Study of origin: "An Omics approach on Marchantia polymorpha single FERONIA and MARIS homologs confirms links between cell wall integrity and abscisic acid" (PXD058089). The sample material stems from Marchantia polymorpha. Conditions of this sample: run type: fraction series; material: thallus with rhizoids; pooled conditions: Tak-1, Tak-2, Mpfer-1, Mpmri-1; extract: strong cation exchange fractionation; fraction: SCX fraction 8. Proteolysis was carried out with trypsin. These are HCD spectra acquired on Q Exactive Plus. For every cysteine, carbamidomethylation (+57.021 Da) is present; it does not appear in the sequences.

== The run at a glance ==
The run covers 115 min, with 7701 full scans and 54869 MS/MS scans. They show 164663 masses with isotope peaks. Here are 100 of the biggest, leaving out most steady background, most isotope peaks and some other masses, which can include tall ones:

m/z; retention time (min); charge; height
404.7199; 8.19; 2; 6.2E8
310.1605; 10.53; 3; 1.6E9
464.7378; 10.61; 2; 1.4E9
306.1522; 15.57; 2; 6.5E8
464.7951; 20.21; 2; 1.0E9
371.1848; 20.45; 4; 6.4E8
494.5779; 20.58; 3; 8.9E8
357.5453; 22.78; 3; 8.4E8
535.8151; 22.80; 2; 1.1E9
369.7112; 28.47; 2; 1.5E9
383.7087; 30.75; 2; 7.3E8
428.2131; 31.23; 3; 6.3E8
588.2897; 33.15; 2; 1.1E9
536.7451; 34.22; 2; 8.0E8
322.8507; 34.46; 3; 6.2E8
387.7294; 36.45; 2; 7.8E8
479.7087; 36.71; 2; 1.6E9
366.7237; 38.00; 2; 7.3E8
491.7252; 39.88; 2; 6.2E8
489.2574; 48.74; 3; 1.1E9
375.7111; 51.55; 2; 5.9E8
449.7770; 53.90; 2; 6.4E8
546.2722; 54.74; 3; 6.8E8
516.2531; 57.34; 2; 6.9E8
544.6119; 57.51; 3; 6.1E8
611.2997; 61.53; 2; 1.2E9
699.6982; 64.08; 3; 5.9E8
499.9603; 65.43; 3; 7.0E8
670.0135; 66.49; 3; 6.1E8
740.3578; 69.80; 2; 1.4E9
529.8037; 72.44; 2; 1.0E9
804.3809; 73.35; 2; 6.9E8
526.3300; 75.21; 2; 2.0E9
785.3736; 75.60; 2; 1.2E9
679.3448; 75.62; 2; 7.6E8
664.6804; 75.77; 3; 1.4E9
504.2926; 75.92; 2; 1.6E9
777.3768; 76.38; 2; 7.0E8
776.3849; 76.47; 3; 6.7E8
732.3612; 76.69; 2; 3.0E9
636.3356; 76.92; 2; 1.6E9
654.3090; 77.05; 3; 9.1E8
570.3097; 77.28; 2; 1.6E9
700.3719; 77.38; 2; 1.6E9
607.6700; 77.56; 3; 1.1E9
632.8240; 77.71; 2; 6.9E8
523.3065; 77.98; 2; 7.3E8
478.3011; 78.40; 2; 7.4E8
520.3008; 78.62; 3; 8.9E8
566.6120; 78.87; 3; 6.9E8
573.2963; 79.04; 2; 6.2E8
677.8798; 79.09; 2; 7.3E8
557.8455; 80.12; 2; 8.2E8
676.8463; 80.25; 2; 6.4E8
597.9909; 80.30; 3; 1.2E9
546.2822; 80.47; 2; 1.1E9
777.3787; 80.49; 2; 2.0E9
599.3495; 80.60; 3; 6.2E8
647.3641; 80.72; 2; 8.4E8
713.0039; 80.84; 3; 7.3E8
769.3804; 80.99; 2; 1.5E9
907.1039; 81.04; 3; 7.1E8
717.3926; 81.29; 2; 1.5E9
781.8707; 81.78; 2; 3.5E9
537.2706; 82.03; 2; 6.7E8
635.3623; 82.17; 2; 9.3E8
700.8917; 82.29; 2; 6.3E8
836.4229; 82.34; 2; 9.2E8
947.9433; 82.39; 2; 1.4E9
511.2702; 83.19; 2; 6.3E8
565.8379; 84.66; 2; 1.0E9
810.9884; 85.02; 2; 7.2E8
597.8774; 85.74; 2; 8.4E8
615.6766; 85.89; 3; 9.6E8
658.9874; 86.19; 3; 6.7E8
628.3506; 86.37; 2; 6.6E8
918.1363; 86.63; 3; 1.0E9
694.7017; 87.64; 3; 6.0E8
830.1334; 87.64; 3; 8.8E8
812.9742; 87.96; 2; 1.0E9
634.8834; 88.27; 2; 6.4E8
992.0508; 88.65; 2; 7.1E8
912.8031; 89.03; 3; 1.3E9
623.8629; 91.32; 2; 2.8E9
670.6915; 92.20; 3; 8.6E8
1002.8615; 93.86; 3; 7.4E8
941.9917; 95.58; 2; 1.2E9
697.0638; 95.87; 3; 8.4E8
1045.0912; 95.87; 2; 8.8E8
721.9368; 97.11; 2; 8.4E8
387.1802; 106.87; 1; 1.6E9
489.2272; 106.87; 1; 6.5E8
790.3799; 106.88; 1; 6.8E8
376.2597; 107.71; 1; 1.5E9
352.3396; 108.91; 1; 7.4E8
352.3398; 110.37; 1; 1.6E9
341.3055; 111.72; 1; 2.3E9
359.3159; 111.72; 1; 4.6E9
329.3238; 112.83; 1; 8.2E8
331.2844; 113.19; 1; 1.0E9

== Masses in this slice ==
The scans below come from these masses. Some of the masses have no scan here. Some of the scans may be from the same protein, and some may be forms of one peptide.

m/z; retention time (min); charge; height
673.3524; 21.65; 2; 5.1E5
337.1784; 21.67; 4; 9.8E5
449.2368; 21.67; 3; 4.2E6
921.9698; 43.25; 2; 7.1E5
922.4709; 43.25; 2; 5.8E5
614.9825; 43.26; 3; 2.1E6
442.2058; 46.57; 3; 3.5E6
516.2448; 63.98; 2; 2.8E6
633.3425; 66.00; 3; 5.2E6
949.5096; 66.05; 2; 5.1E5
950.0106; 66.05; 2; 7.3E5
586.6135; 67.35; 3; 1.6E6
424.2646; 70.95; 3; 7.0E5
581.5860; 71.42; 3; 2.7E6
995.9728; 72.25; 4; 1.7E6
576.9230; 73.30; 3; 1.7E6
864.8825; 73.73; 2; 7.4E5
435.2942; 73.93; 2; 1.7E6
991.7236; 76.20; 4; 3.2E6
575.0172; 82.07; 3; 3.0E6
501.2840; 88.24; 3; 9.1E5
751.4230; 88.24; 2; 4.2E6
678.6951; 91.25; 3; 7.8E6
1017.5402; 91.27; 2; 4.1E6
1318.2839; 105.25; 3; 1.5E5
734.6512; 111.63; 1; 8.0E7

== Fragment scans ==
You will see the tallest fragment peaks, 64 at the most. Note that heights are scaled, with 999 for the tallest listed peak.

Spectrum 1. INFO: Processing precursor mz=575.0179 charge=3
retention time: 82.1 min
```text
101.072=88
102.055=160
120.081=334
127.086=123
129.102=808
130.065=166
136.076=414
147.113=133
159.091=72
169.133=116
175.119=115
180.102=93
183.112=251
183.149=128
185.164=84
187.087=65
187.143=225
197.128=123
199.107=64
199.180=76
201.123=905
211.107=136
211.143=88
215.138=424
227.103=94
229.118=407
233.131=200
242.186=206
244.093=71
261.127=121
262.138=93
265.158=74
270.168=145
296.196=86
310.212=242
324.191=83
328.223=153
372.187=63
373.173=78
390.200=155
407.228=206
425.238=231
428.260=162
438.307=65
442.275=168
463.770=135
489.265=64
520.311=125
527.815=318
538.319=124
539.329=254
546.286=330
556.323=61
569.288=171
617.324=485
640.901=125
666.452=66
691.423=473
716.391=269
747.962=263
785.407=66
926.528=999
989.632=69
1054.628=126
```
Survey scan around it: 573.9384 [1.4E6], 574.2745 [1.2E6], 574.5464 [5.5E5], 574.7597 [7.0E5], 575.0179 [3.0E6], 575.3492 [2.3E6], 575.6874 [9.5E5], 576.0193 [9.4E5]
Matched peaks: 101.072 is imm(Q), 102.055 is a1, 129.102 is y1-H2O, 147.113 is y1, 183.149 is int PI-CO, 187.087 is y3-NH3(2+), 187.143 is int IT-CO, 197.128 is int IT-H2O, 201.123 is a2, 211.107 is b2-H2O, 211.143 is int PI, 215.138 is int IT, 229.118 is b2, 242.186 is int IK, 244.093 is int QD, 262.138 is y2, 310.212 is int PIV, 324.191 is b3-H2O, 328.223 is int ITL, 372.187 is y3-H2O, 373.173 is y3-NH3, 390.200 is y3, 425.238 is b4-H2O, 438.307 is int KPIV, 463.770 is y9(2+), 489.265 is y4, 527.815 is y10(2+), 538.319 is b5-H2O, 546.286 is y5, 617.324 is y6, 640.901 is y12(2+), 691.423 is y13(2+), 716.391 is y7, 747.962 is y14(2+), 926.528 is y9, 989.632 is b9-H2O, 1054.628 is y10
Candidates, best first: {"EVITLIKPIVAGVQDK": "99%"}

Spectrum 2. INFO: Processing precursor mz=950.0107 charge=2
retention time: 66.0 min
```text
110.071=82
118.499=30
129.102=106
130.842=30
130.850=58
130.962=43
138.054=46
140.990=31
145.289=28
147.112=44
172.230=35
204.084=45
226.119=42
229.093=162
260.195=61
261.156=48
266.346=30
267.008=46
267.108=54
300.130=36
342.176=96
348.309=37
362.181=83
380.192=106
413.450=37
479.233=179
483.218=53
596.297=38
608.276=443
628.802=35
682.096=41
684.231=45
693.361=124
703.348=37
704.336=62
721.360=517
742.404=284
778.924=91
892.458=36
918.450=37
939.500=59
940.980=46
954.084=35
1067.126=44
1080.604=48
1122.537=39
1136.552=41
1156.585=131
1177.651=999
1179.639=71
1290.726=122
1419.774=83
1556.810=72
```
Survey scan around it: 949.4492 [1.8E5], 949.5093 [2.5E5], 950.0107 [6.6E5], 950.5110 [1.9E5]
Matched peaks: 110.071 is imm(H), 129.102 is y1-H2O, 147.112 is y1, 226.119 is int QP, 229.093 is b2, 260.195 is y2, 267.108 is int HE, 342.176 is b3, 362.181 is int IHE-H2O, 380.192 is int IHE, 479.233 is b4, 483.218 is int PQQE, 596.297 is int PQQEL, 608.276 is b5, 693.361 is a6, 703.348 is b6-H2O, 704.336 is b6-NH3, 721.360 is b6, 742.404 is y6, 778.924 is y13(2+), 940.980 is precursor-NH3(2+), 1080.604 is y9, 1177.651 is y10, 1290.726 is y11, 1419.774 is y12
Candidates, best first: {"NNIHELPPLQPQQELK with an M+1 precursor": "99%"}

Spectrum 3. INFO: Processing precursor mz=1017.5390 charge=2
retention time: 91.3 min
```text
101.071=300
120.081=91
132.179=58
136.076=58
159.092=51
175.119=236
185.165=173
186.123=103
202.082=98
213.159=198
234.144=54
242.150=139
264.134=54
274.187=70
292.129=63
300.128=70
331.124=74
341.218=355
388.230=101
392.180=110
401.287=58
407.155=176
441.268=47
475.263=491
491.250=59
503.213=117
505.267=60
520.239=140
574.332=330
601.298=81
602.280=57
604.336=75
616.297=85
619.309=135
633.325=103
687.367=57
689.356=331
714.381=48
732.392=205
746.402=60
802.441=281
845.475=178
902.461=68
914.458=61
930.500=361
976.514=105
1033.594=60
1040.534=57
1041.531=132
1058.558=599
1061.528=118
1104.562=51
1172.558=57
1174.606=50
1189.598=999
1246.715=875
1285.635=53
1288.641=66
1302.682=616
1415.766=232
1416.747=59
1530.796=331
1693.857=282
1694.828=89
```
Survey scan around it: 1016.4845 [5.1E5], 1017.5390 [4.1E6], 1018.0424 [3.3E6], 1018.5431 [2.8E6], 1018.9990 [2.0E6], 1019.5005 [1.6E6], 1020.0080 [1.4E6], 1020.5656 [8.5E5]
Matched peaks: 101.071 is imm(Q), 136.076 is imm(Y), 175.119 is y1, 185.165 is a2, 202.082 is int SN, 213.159 is b2, 242.150 is int LQ, 264.134 is int QY-CO, 274.187 is y2, 292.129 is int QY, 341.218 is b3, 388.230 is y3, 392.180 is int YDL, 407.155 is int QYD, 475.263 is y4, 505.267 is int YDLL, 520.239 is int LQYD, 574.332 is y5, 601.298 is b5-H2O, 602.280 is b5-NH3, 619.309 is b5, 689.356 is y6, 714.381 is b6-H2O, 732.392 is b6, 802.441 is y7, 845.475 is b7, 902.461 is y15-H2O(2+), 930.500 is y8, 976.514 is b8, 1041.531 is y9-NH3, 1058.558 is y9, 1189.598 is y10, 1302.682 is y11, 1415.766 is y12, 1530.796 is y13, 1693.857 is y14
Candidates, best first: {"VLQYDLLMQQLDVSNVR": "99%"}

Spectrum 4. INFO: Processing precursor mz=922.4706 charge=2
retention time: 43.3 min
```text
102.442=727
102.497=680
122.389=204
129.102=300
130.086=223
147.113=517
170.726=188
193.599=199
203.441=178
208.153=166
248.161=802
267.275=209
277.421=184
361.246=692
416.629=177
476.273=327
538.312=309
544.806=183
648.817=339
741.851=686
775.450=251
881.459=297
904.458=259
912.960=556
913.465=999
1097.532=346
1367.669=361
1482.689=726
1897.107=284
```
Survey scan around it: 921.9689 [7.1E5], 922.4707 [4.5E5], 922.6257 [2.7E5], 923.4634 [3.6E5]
Matched peaks: 129.102 is y1-H2O, 130.086 is y1-NH3, 147.113 is y1, 248.161 is y2, 361.246 is y3, 476.273 is y4, 538.312 is b5, 648.817 is b12(2+), 741.851 is b14(2+), 881.459 is b8, 912.960 is precursor-H2O(2+), 913.465 is precursor-NH3(2+), 1097.532 is b10, 1367.669 is b13, 1482.689 is b14
Candidates, best first: {"RGPNISQQSEQAADLTK with an M+1 precursor": "99%"}

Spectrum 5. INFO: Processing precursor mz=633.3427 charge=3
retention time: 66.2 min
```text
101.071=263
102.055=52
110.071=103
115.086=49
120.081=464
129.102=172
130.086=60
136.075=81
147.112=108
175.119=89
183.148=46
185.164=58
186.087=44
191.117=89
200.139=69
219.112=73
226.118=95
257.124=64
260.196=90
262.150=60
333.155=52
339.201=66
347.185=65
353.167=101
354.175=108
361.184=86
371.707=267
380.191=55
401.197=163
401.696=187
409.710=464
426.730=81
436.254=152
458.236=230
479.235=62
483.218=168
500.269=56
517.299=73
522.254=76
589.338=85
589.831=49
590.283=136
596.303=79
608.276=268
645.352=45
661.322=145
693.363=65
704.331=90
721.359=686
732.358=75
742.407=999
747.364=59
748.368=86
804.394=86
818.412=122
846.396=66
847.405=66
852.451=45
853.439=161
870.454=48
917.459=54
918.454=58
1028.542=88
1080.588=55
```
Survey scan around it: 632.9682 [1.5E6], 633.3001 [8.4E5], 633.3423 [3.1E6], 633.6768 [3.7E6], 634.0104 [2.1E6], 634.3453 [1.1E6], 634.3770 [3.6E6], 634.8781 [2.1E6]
Matched peaks: 101.071 is imm(Q), 102.055 is imm(E), 110.071 is imm(H), 129.102 is y1-H2O, 130.086 is y1-NH3, 147.112 is y1, 226.118 is int QP, 257.124 is int QQ, 260.196 is y2, 339.201 is int PLQ, 354.175 is int QPQ, 361.184 is b6(2+), 371.707 is y6(2+), 380.191 is int IHE, 401.197 is b7-NH3(2+), 409.710 is b7(2+), 426.730 is y7-H2O(2+), 436.254 is int PPLQ, 458.236 is b8(2+), 479.235 is b4, 483.218 is int PQQE, 500.269 is y4-NH3, 517.299 is y4, 596.303 is int PQQEL, 608.276 is b5, 645.352 is y5, 693.363 is a6, 704.331 is b6-NH3, 721.359 is b6, 742.407 is y6, 818.412 is b7, 852.451 is y7-H2O, 853.439 is y7-NH3, 1028.542 is b9
Candidates, best first: {"NNIHELPPLQPQQELK": "99%"}

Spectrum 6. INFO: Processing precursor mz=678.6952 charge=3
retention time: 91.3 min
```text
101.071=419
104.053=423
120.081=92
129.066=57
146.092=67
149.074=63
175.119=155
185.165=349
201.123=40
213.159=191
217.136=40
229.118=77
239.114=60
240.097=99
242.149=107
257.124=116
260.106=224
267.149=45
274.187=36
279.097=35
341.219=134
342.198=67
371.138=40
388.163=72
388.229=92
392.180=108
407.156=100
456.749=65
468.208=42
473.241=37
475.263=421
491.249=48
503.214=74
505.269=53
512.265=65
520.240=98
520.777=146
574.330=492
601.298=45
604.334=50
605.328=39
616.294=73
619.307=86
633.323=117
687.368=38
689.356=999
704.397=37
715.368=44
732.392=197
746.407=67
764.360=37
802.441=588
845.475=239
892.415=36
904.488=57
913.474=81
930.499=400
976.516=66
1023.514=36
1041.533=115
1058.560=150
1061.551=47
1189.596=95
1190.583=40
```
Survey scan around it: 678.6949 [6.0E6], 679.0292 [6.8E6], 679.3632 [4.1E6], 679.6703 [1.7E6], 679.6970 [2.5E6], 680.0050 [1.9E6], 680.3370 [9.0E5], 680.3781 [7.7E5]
The same neutral mass as scan 3, at another charge and at about the same time. Recurring here: that scan's y3, y4, y5, y6, y7, y8, y9 and y10.
Matched peaks: 101.071 is imm(Q), 104.053 is imm(M), 175.119 is y1, 185.165 is a2, 201.123 is int DL-CO, 213.159 is b2, 229.118 is int DL, 242.149 is int LQ, 257.124 is int QQ, 260.106 is int MQ, 274.187 is y2, 279.097 is int YD, 341.219 is b3, 388.163 is int MQQ, 388.229 is y3, 392.180 is int YDL, 407.156 is int QYD, 456.749 is y8-H2O(2+), 473.241 is int DLLM, 475.263 is y4, 520.240 is int LQYD, 520.777 is y9-H2O(2+), 574.330 is y5, 601.298 is b5-H2O, 619.307 is b5, 689.356 is y6, 704.397 is a6, 715.368 is b6-NH3, 732.392 is b6, 802.441 is y7, 845.475 is b7, 913.474 is y8-NH3, 930.499 is y8, 976.516 is b8, 1041.533 is y9-NH3, 1058.560 is y9, 1189.596 is y10
Candidates, best first: {"VLQYDLLMQQLDVSNVR": "99%"}

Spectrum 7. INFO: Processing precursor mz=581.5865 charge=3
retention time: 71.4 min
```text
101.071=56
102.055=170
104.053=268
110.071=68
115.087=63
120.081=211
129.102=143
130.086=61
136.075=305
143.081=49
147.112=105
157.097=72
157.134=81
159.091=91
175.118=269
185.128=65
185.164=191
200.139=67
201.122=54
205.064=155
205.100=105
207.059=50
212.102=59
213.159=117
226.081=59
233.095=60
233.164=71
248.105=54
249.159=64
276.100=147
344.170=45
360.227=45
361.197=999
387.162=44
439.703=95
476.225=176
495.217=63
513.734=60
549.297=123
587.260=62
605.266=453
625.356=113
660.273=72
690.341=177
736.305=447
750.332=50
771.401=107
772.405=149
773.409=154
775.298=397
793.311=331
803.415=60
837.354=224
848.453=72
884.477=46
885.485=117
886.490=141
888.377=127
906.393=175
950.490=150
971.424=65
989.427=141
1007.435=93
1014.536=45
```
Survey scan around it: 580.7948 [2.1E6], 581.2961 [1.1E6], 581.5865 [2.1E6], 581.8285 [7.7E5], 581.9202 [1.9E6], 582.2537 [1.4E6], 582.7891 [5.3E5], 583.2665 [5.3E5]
Matched peaks: 102.055 is a1, 104.053 is imm(M), 136.075 is imm(Y), 159.091 is imm(W), 175.118 is y1, 205.100 is int TM-CO, 226.081 is b2-H2O, 233.095 is int TM, 344.170 is y2-NH3, 361.197 is y2, 387.162 is int RDD, 476.225 is y3, 495.217 is b8-H2O(2+), 587.260 is y4-H2O, 605.266 is y4, 660.273 is b5-H2O, 736.305 is y5, 750.332 is y11(2+), 775.298 is b6-H2O, 793.311 is b6, 837.354 is y6, 888.377 is b7-H2O, 906.393 is b7, 989.427 is b8-H2O, 1007.435 is b8
Candidates, best first: {"ENYRDDLTMEDWR": "99%"}

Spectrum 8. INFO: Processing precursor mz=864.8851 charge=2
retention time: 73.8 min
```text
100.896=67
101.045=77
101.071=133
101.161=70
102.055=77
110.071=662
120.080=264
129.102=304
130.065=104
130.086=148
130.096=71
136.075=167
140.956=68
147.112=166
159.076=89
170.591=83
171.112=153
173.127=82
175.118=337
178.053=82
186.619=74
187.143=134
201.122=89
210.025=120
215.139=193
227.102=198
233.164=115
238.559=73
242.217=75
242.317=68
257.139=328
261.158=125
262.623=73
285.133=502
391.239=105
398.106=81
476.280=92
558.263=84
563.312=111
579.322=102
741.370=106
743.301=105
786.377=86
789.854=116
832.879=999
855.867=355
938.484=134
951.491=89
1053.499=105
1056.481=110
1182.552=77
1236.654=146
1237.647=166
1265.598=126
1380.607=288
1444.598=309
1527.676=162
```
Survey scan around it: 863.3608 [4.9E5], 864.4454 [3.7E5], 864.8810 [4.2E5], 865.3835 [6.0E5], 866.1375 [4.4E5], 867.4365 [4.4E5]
Matched peaks: 102.055 is imm(E), 110.071 is imm(H), 120.080 is imm(F), 175.118 is y1, 257.139 is a2, 285.133 is b2, 476.280 is y4, 563.312 is y5, 832.879 is precursor-CH4SO(2+), 855.867 is precursor-H2O(2+), 938.484 is y8, 1182.552 is y10, 1265.598 is y11-CH4SO
Candidates, best first: {"HFDM(ox)EDEFVSSITR": "90%"}

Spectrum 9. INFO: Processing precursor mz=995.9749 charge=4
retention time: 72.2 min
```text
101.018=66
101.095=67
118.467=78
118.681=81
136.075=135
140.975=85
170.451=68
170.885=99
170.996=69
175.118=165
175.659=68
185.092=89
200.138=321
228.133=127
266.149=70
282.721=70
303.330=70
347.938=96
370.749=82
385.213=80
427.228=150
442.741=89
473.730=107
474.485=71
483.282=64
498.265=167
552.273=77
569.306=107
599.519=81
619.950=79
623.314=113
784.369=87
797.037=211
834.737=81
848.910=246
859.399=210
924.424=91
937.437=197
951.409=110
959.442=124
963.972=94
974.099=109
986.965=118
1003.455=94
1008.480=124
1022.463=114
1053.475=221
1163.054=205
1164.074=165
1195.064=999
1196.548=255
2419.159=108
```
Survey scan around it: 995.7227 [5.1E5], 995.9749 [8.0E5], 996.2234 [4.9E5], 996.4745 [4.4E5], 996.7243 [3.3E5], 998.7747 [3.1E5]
Matched peaks: 136.075 is imm(Y), 175.118 is y1, 185.092 is int PS, 200.138 is a2, 228.133 is b2, 427.228 is b4, 498.265 is b5, 552.273 is b6-NH3, 569.306 is b6, 623.314 is b7-NH3, 797.037 is y22(3+), 834.737 is y23(3+), 859.399 is y15(2+), 937.437 is y8, 959.442 is y17(2+), 1008.480 is y9, 1053.475 is y19(2+), 1163.054 is y22-CH4SO(2+), 1195.064 is y22(2+)
Candidates, best first: {"NIQAAAAGSTGSGNYNIPSVTSAEPM(ox)SQHLAPQGDVEHR with an M+2 precursor": "75%", "NIQAAAAGSTGSGNYNIPSVTSAEPMSQH(ox)LAPQGDVEHR with an M+2 precursor": "10%"}
Positional isomers that this scan does not fully resolve.

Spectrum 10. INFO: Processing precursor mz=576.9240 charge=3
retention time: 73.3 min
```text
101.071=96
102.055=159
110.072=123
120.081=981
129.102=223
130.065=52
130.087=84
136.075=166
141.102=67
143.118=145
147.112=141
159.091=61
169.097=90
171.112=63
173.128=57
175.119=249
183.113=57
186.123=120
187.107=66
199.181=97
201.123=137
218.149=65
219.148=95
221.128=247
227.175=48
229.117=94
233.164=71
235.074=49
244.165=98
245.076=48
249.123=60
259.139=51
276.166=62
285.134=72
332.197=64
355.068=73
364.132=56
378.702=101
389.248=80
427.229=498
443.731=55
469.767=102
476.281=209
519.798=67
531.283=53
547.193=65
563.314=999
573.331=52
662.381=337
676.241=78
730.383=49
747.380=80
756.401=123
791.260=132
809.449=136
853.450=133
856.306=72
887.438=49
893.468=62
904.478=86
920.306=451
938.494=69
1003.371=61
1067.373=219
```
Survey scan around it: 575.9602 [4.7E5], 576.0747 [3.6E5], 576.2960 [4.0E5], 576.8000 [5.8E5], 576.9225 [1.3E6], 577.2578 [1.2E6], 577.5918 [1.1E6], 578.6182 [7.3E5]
Same neutral mass as scan 8, in a different charge state and at about the same time. The peaks in common include that scan's b2, y1, y4, y5 and y8.
Matched peaks: 102.055 is imm(E), 110.072 is imm(H), 120.081 is imm(F), 169.097 is int VS-H2O, 173.128 is int SI-CO, 175.119 is y1, 183.113 is int SI-H2O, 186.123 is y3-H2O(2+), 187.107 is int VS, 201.123 is int SI, 245.076 is int ED, 259.139 is y2-NH3, 276.166 is y2, 285.134 is b2, 389.248 is y3, 476.281 is y4, 547.193 is b4, 563.314 is y5, 662.381 is y6, 676.241 is b5, 791.260 is b6, 809.449 is y7, 856.306 is b7-CH4SO, 920.306 is b7, 938.494 is y8, 1003.371 is b8-CH4SO, 1067.373 is b8
Candidates, best first: {"HFDM(ox)EDEFVSSITR": "99%"}

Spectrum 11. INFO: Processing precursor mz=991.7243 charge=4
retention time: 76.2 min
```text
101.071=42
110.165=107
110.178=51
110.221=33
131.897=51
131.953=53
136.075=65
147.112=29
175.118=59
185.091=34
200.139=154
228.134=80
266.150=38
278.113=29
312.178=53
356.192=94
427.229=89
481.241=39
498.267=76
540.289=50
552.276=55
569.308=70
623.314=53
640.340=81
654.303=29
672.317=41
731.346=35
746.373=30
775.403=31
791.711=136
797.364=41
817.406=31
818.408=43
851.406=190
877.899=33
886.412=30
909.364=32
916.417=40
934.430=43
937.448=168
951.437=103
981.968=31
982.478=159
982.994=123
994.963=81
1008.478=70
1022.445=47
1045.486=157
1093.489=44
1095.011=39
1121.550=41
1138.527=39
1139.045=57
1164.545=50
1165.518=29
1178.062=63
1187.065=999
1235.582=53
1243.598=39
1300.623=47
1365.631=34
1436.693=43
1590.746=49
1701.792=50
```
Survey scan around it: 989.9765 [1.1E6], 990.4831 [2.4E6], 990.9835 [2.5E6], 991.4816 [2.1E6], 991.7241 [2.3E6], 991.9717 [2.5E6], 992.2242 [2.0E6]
Matched peaks: 101.071 is imm(Q), 136.075 is imm(Y), 175.118 is y1, 185.091 is int PS, 200.139 is a2, 228.134 is b2, 278.113 is int NY, 312.178 is y2, 356.192 is b3, 427.229 is b4, 481.241 is b5-NH3, 498.267 is b5, 540.289 is y4, 552.276 is b6-NH3, 569.308 is b6, 623.314 is b7-NH3, 640.340 is b7, 791.711 is y22(3+), 851.406 is y15(2+), 937.448 is y8, 951.437 is y17(2+), 994.963 is y18(2+), 1008.478 is y9, 1045.486 is y19(2+), 1095.011 is y20(2+), 1138.527 is y21(2+), 1178.062 is y22-H2O(2+), 1187.065 is y22(2+), 1243.598 is y23(2+), 1300.623 is y24(2+), 1590.746 is b17, 1701.792 is y15
Candidates, best first: {"NIQAAAAGSTGSGNYNIPSVTSAEPMSQHLAPQGDVEHR with an M+1 precursor": "98%"}

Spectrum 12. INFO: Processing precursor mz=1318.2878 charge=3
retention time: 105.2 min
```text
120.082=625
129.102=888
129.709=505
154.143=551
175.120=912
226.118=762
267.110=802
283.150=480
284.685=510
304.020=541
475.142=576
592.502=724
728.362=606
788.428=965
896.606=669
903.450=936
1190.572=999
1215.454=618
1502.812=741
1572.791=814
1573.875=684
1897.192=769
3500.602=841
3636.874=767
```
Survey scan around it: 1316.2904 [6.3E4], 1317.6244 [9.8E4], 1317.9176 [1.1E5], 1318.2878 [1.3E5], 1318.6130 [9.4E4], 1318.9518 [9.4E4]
Matched peaks: nothing assigned
Candidates, best first: unidentified

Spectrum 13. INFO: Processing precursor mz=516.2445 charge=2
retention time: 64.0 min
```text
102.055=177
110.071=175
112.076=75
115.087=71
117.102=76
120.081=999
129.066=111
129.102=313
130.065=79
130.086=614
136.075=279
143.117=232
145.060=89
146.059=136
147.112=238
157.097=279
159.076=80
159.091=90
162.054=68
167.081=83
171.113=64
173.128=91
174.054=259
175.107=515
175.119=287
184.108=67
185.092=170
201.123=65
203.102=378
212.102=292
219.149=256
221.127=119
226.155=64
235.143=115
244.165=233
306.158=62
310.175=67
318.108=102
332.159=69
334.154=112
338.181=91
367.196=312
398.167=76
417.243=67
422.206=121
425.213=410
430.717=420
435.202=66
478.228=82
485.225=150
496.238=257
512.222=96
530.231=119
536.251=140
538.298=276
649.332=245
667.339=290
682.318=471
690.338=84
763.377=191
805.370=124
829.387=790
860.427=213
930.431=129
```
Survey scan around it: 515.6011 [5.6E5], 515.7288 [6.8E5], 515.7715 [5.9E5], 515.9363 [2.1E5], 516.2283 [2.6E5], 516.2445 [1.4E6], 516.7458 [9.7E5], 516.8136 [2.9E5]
Matched peaks: 102.055 is imm(E), 120.081 is imm(F), 129.102 is y1-H2O, 130.086 is y1-NH3, 136.075 is imm(Y), 147.112 is y1, 159.091 is imm(W), 175.107 is a2, 185.092 is b2-H2O, 203.102 is b2, 306.158 is int FW-CO, 310.175 is y2, 332.159 is b3-H2O, 334.154 is int FW, 367.196 is y3, 435.202 is int TFW, 478.228 is y4-H2O, 496.238 is y4, 536.251 is b4, 682.318 is y5, 829.387 is y6, 930.431 is y7
Candidates, best first: {"TTFWEGYK": "99%"}

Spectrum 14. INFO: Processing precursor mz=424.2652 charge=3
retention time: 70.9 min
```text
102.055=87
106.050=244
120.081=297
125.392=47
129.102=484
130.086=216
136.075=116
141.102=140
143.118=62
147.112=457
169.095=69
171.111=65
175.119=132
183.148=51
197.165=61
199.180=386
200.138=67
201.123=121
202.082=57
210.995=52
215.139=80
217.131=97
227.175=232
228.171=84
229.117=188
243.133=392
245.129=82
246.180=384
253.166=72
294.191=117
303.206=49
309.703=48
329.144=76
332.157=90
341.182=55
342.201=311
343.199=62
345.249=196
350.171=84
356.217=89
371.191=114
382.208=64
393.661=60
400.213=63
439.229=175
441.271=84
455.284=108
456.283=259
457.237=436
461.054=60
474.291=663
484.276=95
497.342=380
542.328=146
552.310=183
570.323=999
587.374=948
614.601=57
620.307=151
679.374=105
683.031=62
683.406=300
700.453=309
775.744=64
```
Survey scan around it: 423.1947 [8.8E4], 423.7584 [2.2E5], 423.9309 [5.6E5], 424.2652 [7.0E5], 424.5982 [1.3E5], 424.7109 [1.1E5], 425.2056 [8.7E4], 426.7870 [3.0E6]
Matched peaks: 102.055 is imm(E), 129.102 is y1-H2O, 130.086 is y1-NH3, 143.118 is int GL-CO, 147.112 is y1, 171.111 is int GL, 199.180 is int LL-CO, 200.138 is b2, 201.123 is int EV-CO, 215.139 is int IE-CO, 227.175 is int LL, 228.171 is y2-H2O, 229.117 is int EV, 243.133 is int IE, 246.180 is y2, 253.166 is b3-H2O, 294.191 is y5(2+), 329.144 is int AAEG, 342.201 is int IEV, 345.249 is y3, 356.217 is int LIE, 371.191 is int AEGL, 382.208 is b4-H2O, 400.213 is b4, 439.229 is b5-H2O, 441.271 is int IEVV, 455.284 is int LIEV, 456.283 is y4-H2O, 457.237 is b5, 474.291 is y4, 542.328 is a6, 552.310 is b6-H2O, 570.323 is b6, 587.374 is y5, 683.406 is b7, 700.453 is y6
Candidates, best first: {"KAAEGLLIEVVK with an M+1 precursor": "99%"}

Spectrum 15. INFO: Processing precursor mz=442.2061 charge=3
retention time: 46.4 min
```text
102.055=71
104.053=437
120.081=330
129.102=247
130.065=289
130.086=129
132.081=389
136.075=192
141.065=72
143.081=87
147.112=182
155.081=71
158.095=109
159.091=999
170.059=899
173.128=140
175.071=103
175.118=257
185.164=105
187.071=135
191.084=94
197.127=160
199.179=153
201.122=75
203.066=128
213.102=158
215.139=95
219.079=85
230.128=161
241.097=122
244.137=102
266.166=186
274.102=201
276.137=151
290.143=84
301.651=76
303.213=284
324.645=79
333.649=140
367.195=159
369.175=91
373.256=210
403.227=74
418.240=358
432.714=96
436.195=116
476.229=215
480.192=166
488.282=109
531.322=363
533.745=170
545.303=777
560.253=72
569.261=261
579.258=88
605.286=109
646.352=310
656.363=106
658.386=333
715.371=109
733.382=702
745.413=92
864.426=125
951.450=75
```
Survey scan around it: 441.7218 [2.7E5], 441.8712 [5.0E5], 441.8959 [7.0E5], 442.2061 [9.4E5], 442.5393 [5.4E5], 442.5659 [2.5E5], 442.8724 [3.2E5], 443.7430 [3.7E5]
Matched peaks: 104.053 is imm(M), 129.102 is y1-H2O, 130.086 is y1-NH3, 147.112 is y1, 159.091 is imm(W), 175.071 is int DS-CO, 187.071 is int AD, 191.084 is int SM-CO, 203.066 is int DS, 219.079 is int SM, 230.128 is a2, 266.166 is y4(2+), 274.102 is int ADS, 303.213 is y2, 367.195 is y6(2+), 418.240 is y3, 432.714 is y7(2+), 436.195 is precursor-NH3(3+), 476.229 is y8(2+), 531.322 is y4, 533.745 is y9(2+), 560.253 is y10-H2O(2+), 569.261 is y10(2+), 646.352 is y5, 715.371 is y6-H2O, 733.382 is y6, 864.426 is y7, 951.450 is y8
Candidates, best first: {"WADSMSDIDRK with an M+1 precursor": "99%"}

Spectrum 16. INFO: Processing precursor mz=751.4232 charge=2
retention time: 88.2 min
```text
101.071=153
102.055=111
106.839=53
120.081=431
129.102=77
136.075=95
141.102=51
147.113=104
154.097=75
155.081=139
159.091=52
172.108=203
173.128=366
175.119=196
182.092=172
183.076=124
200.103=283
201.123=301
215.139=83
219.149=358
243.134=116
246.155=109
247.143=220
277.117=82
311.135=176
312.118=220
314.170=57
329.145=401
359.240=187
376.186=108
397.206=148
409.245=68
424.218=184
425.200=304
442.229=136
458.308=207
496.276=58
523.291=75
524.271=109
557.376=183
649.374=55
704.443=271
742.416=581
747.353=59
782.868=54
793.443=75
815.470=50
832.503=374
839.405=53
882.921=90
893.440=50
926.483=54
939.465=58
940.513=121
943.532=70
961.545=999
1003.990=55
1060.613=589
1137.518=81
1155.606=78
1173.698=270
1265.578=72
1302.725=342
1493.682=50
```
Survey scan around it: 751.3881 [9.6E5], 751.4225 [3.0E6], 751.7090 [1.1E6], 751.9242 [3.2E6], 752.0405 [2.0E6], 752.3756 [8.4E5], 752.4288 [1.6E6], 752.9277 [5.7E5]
Matched peaks: 101.071 is a1, 102.055 is imm(E), 120.081 is imm(F), 172.108 is a2, 175.119 is y1, 182.092 is b2-H2O, 183.076 is b2-NH3, 200.103 is b2, 215.139 is int EL-CO, 219.149 is int FV-CO, 243.134 is int EL, 246.155 is y2, 247.143 is int FV, 311.135 is b3-H2O, 312.118 is b3-NH3, 314.170 is int AEL, 329.145 is b3, 359.240 is y3, 424.218 is b4-H2O, 425.200 is b4-NH3, 442.229 is b4, 458.308 is y4, 523.291 is b5-H2O, 524.271 is b5-NH3, 557.376 is y5, 704.443 is y6, 742.416 is precursor-H2O(2+), 815.470 is y7-NH3, 832.503 is y7, 943.532 is y8-H2O, 961.545 is y8, 1060.613 is y9, 1173.698 is y10
Candidates, best first: {"QAELVEQFVVLAR": "99%"}
Another precursor seems to contribute: TVFSQFGDLVYVK, charge 2, m/z 751.90; its peaks: 147.113 is y1, 201.123 is b2, 409.245 is y3, 793.443 is y7, 940.513 is y8, 1155.606 is y10

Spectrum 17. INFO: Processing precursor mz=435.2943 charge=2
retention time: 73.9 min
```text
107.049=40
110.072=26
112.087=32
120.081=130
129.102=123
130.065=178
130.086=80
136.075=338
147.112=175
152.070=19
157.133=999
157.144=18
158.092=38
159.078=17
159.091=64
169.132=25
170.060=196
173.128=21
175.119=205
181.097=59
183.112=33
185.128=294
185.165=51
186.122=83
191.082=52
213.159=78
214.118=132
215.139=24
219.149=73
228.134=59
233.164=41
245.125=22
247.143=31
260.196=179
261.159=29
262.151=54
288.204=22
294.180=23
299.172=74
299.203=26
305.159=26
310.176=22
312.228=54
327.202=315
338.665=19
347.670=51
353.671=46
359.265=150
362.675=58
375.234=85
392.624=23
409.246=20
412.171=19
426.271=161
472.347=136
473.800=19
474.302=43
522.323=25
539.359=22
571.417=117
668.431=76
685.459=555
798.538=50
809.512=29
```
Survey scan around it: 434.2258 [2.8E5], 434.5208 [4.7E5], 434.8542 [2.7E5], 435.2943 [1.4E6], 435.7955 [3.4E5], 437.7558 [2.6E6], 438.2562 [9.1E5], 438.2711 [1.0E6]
Matched peaks: 129.102 is y1-H2O, 130.086 is y1-NH3, 147.112 is y1, 157.133 is a2, 185.128 is b2, 185.165 is int VL-CO, 186.122 is int NV-CO, 213.159 is int VL, 214.118 is int NV, 228.134 is int LN, 260.196 is y2, 299.172 is b3, 312.228 is int VLV, 327.202 is int LNV, 359.265 is y3, 426.271 is int NVLV, 472.347 is y4, 571.417 is y5, 668.431 is y6-NH3, 685.459 is y6, 798.538 is y7
Candidates, best first: {"ALNVLVLK": "99%"}

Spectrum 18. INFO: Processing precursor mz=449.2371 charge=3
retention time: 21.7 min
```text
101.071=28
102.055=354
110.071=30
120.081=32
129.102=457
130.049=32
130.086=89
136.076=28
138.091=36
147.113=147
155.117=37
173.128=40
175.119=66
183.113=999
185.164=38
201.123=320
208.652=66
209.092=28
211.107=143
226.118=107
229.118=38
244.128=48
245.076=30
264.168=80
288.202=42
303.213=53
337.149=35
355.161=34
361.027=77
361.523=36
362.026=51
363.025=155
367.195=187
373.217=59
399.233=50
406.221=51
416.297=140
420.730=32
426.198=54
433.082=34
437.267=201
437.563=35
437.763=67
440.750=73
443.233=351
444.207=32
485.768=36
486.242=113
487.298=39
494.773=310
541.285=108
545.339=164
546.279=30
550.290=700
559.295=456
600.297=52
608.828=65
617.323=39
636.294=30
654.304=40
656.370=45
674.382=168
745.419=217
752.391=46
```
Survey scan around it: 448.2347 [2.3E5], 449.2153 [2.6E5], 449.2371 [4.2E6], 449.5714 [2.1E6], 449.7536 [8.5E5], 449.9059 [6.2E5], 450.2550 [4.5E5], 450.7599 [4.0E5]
Matched peaks: 102.055 is a1, 129.102 is y1-H2O, 130.086 is y1-NH3, 147.113 is y1, 201.123 is a2, 208.652 is y3(2+), 211.107 is b2-H2O, 229.118 is b2, 244.128 is int DK, 245.076 is int ED, 264.168 is y4-H2O(2+), 303.213 is y2, 373.217 is y6(2+), 399.233 is int ELR, 406.221 is y10(3+), 416.297 is y3, 443.233 is precursor-H2O(3+), 444.207 is int EDKA, 485.768 is y8-H2O(2+), 494.773 is y8(2+), 545.339 is y4, 550.290 is y9-H2O(2+), 559.295 is y9(2+), 600.297 is b10(2+), 608.828 is y10(2+), 654.304 is b6-H2O, 656.370 is y5-H2O, 674.382 is y5, 745.419 is y6
Candidates, best first: {"EVEDKAEELRK": "99%"}

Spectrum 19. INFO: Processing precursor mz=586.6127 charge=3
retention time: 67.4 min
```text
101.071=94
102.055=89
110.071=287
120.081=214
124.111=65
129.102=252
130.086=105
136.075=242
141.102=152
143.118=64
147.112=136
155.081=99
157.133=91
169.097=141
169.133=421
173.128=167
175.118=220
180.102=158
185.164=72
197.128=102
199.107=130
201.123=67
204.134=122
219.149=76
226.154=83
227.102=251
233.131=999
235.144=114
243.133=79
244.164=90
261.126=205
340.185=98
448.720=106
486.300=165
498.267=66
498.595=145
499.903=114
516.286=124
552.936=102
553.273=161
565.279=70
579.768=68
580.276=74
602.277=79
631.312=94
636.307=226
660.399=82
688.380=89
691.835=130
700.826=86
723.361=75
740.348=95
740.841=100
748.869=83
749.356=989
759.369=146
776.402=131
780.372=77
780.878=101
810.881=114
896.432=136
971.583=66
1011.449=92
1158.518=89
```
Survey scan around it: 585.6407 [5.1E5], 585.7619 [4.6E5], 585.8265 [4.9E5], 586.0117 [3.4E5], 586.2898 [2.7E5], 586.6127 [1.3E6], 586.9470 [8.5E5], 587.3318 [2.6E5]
Matched peaks: 101.071 is imm(Q), 102.055 is imm(E), 110.071 is imm(H), 120.081 is imm(F), 175.118 is y1, 197.128 is b2-CH4SO, 199.107 is int PE-CO, 227.102 is int PE, 233.131 is a2, 243.133 is int EL, 261.126 is b2, 340.185 is int LPE, 448.720 is y7(2+), 499.903 is y12(3+), 516.286 is y4, 565.279 is precursor-CH4SO(3+), 579.768 is y9(2+), 602.277 is int PELFD, 631.312 is y5, 636.307 is y10(2+), 700.826 is y11(2+), 740.348 is y12-H2O(2+), 740.841 is y12-NH3(2+), 749.356 is y12(2+), 759.369 is y6, 896.432 is y7, 1011.449 is y8, 1158.518 is y9
Candidates, best first: {"M(ox)LPELFDHQDQNVR": "99%"}

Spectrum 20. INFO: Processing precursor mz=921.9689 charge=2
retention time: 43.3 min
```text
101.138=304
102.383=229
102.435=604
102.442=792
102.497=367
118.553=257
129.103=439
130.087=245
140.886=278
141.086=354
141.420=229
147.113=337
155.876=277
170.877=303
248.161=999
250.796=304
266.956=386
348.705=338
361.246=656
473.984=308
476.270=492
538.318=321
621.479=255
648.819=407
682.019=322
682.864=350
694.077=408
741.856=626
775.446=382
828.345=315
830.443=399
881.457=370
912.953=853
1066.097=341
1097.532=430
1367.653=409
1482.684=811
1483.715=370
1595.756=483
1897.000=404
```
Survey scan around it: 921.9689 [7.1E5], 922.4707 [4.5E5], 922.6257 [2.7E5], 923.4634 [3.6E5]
Matched peaks: 129.103 is y1-H2O, 130.087 is y1-NH3, 147.113 is y1, 248.161 is y2, 361.246 is y3, 476.270 is y4, 538.318 is b5, 648.819 is b12(2+), 741.856 is b14(2+), 881.457 is b8, 912.953 is precursor-H2O(2+), 1097.532 is b10, 1367.653 is b13, 1482.684 is b14, 1595.756 is b15
Candidates, best first: {"RGPNISQQSEQAADLTK": "99%"}

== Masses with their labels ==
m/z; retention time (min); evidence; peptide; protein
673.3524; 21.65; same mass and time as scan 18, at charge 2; EVEDKAEELRK; PCI domain-containing protein (A0A176W3S2)
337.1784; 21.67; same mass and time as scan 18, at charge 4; EVEDKAEELRK; PCI domain-containing protein (A0A176W3S2)
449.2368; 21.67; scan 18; EVEDKAEELRK; PCI domain-containing protein (A0A176W3S2)
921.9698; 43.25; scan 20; RGPNISQQSEQAADLTK; Eukaryotic translation initiation factor 5B (A0A176VVP8)
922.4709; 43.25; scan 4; RGPNISQQSEQAADLTK with an M+1 precursor; Eukaryotic translation initiation factor 5B (A0A176VVP8)
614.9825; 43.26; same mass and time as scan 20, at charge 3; RGPNISQQSEQAADLTK; Eukaryotic translation initiation factor 5B (A0A176VVP8)
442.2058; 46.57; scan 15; WADSMSDIDRK with an M+1 precursor; PCI domain-containing protein (A0A176W3S2)
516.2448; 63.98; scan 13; TTFWEGYK; Protein MOR1 (A0A176VEP1)
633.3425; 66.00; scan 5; NNIHELPPLQPQQELK; PCI domain-containing protein (A0A176W3S2)
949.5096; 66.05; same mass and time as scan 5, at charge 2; NNIHELPPLQPQQELK; PCI domain-containing protein (A0A176W3S2)
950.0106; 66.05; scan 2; NNIHELPPLQPQQELK with an M+1 precursor; PCI domain-containing protein (A0A176W3S2)
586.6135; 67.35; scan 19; M(ox)LPELFDHQDQNVR; Protein MOR1 (A0A176VEP1)
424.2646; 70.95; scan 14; KAAEGLLIEVVK with an M+1 precursor; Protein MOR1 (A0A176VEP1)
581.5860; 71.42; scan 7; ENYRDDLTMEDWR; Eukaryotic translation initiation factor 5B (A0A176VVP8)
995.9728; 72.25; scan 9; NIQAAAAGSTGSGNYNIPSVTSAEPM(ox)SQHLAPQGDVEHR with an M+2 precursor (site uncertain); Protein MOR1 (A0A176VEP1)
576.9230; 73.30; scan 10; HFDM(ox)EDEFVSSITR; Eukaryotic translation initiation factor 5B (A0A176VVP8)
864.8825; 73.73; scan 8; HFDM(ox)EDEFVSSITR; Eukaryotic translation initiation factor 5B (A0A176VVP8)
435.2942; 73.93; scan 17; ALNVLVLK; Protein MOR1 (A0A176VEP1)
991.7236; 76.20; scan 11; NIQAAAAGSTGSGNYNIPSVTSAEPMSQHLAPQGDVEHR with an M+1 precursor; Protein MOR1 (A0A176VEP1)
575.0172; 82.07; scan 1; EVITLIKPIVAGVQDK; Protein MOR1 (A0A176VEP1)
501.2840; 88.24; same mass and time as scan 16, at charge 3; QAELVEQFVVLAR; PCI domain-containing protein (A0A176W3S2)
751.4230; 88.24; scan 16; QAELVEQFVVLAR; PCI domain-containing protein (A0A176W3S2)
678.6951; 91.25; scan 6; VLQYDLLMQQLDVSNVR; PCI domain-containing protein (A0A176W3S2)
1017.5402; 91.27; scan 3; VLQYDLLMQQLDVSNVR; PCI domain-containing protein (A0A176W3S2)
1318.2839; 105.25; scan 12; unknown; -
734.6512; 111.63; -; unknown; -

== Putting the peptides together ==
- Scans 1, 9, 11, 13, 14, 17 and 19: 6 peptides of Protein MOR1 (AXG93_4273s1120, A0A176VEP1). These scans cover residues 357-370, 471-478, 1192-1207, 1213-1224, 1772-1779 and 2126-2164 of its 2195 residues.
- Scans 2, 3, 5, 6, 15, 16 and 18: 5 peptides of PCI domain-containing protein (AXG93_215s1240, A0A176W3S2). These scans cover residues 7-19, 110-125, 140-156, 210-220 and 224-234 of its 374 residues.
- Scans 4, 7, 8, 10 and 20: 3 peptides of Eukaryotic translation initiation factor 5B (AXG93_4242s1090, A0A176VVP8). These scans cover residues 739-755, 1491-1504 and 1512-1524 of its 1601 residues.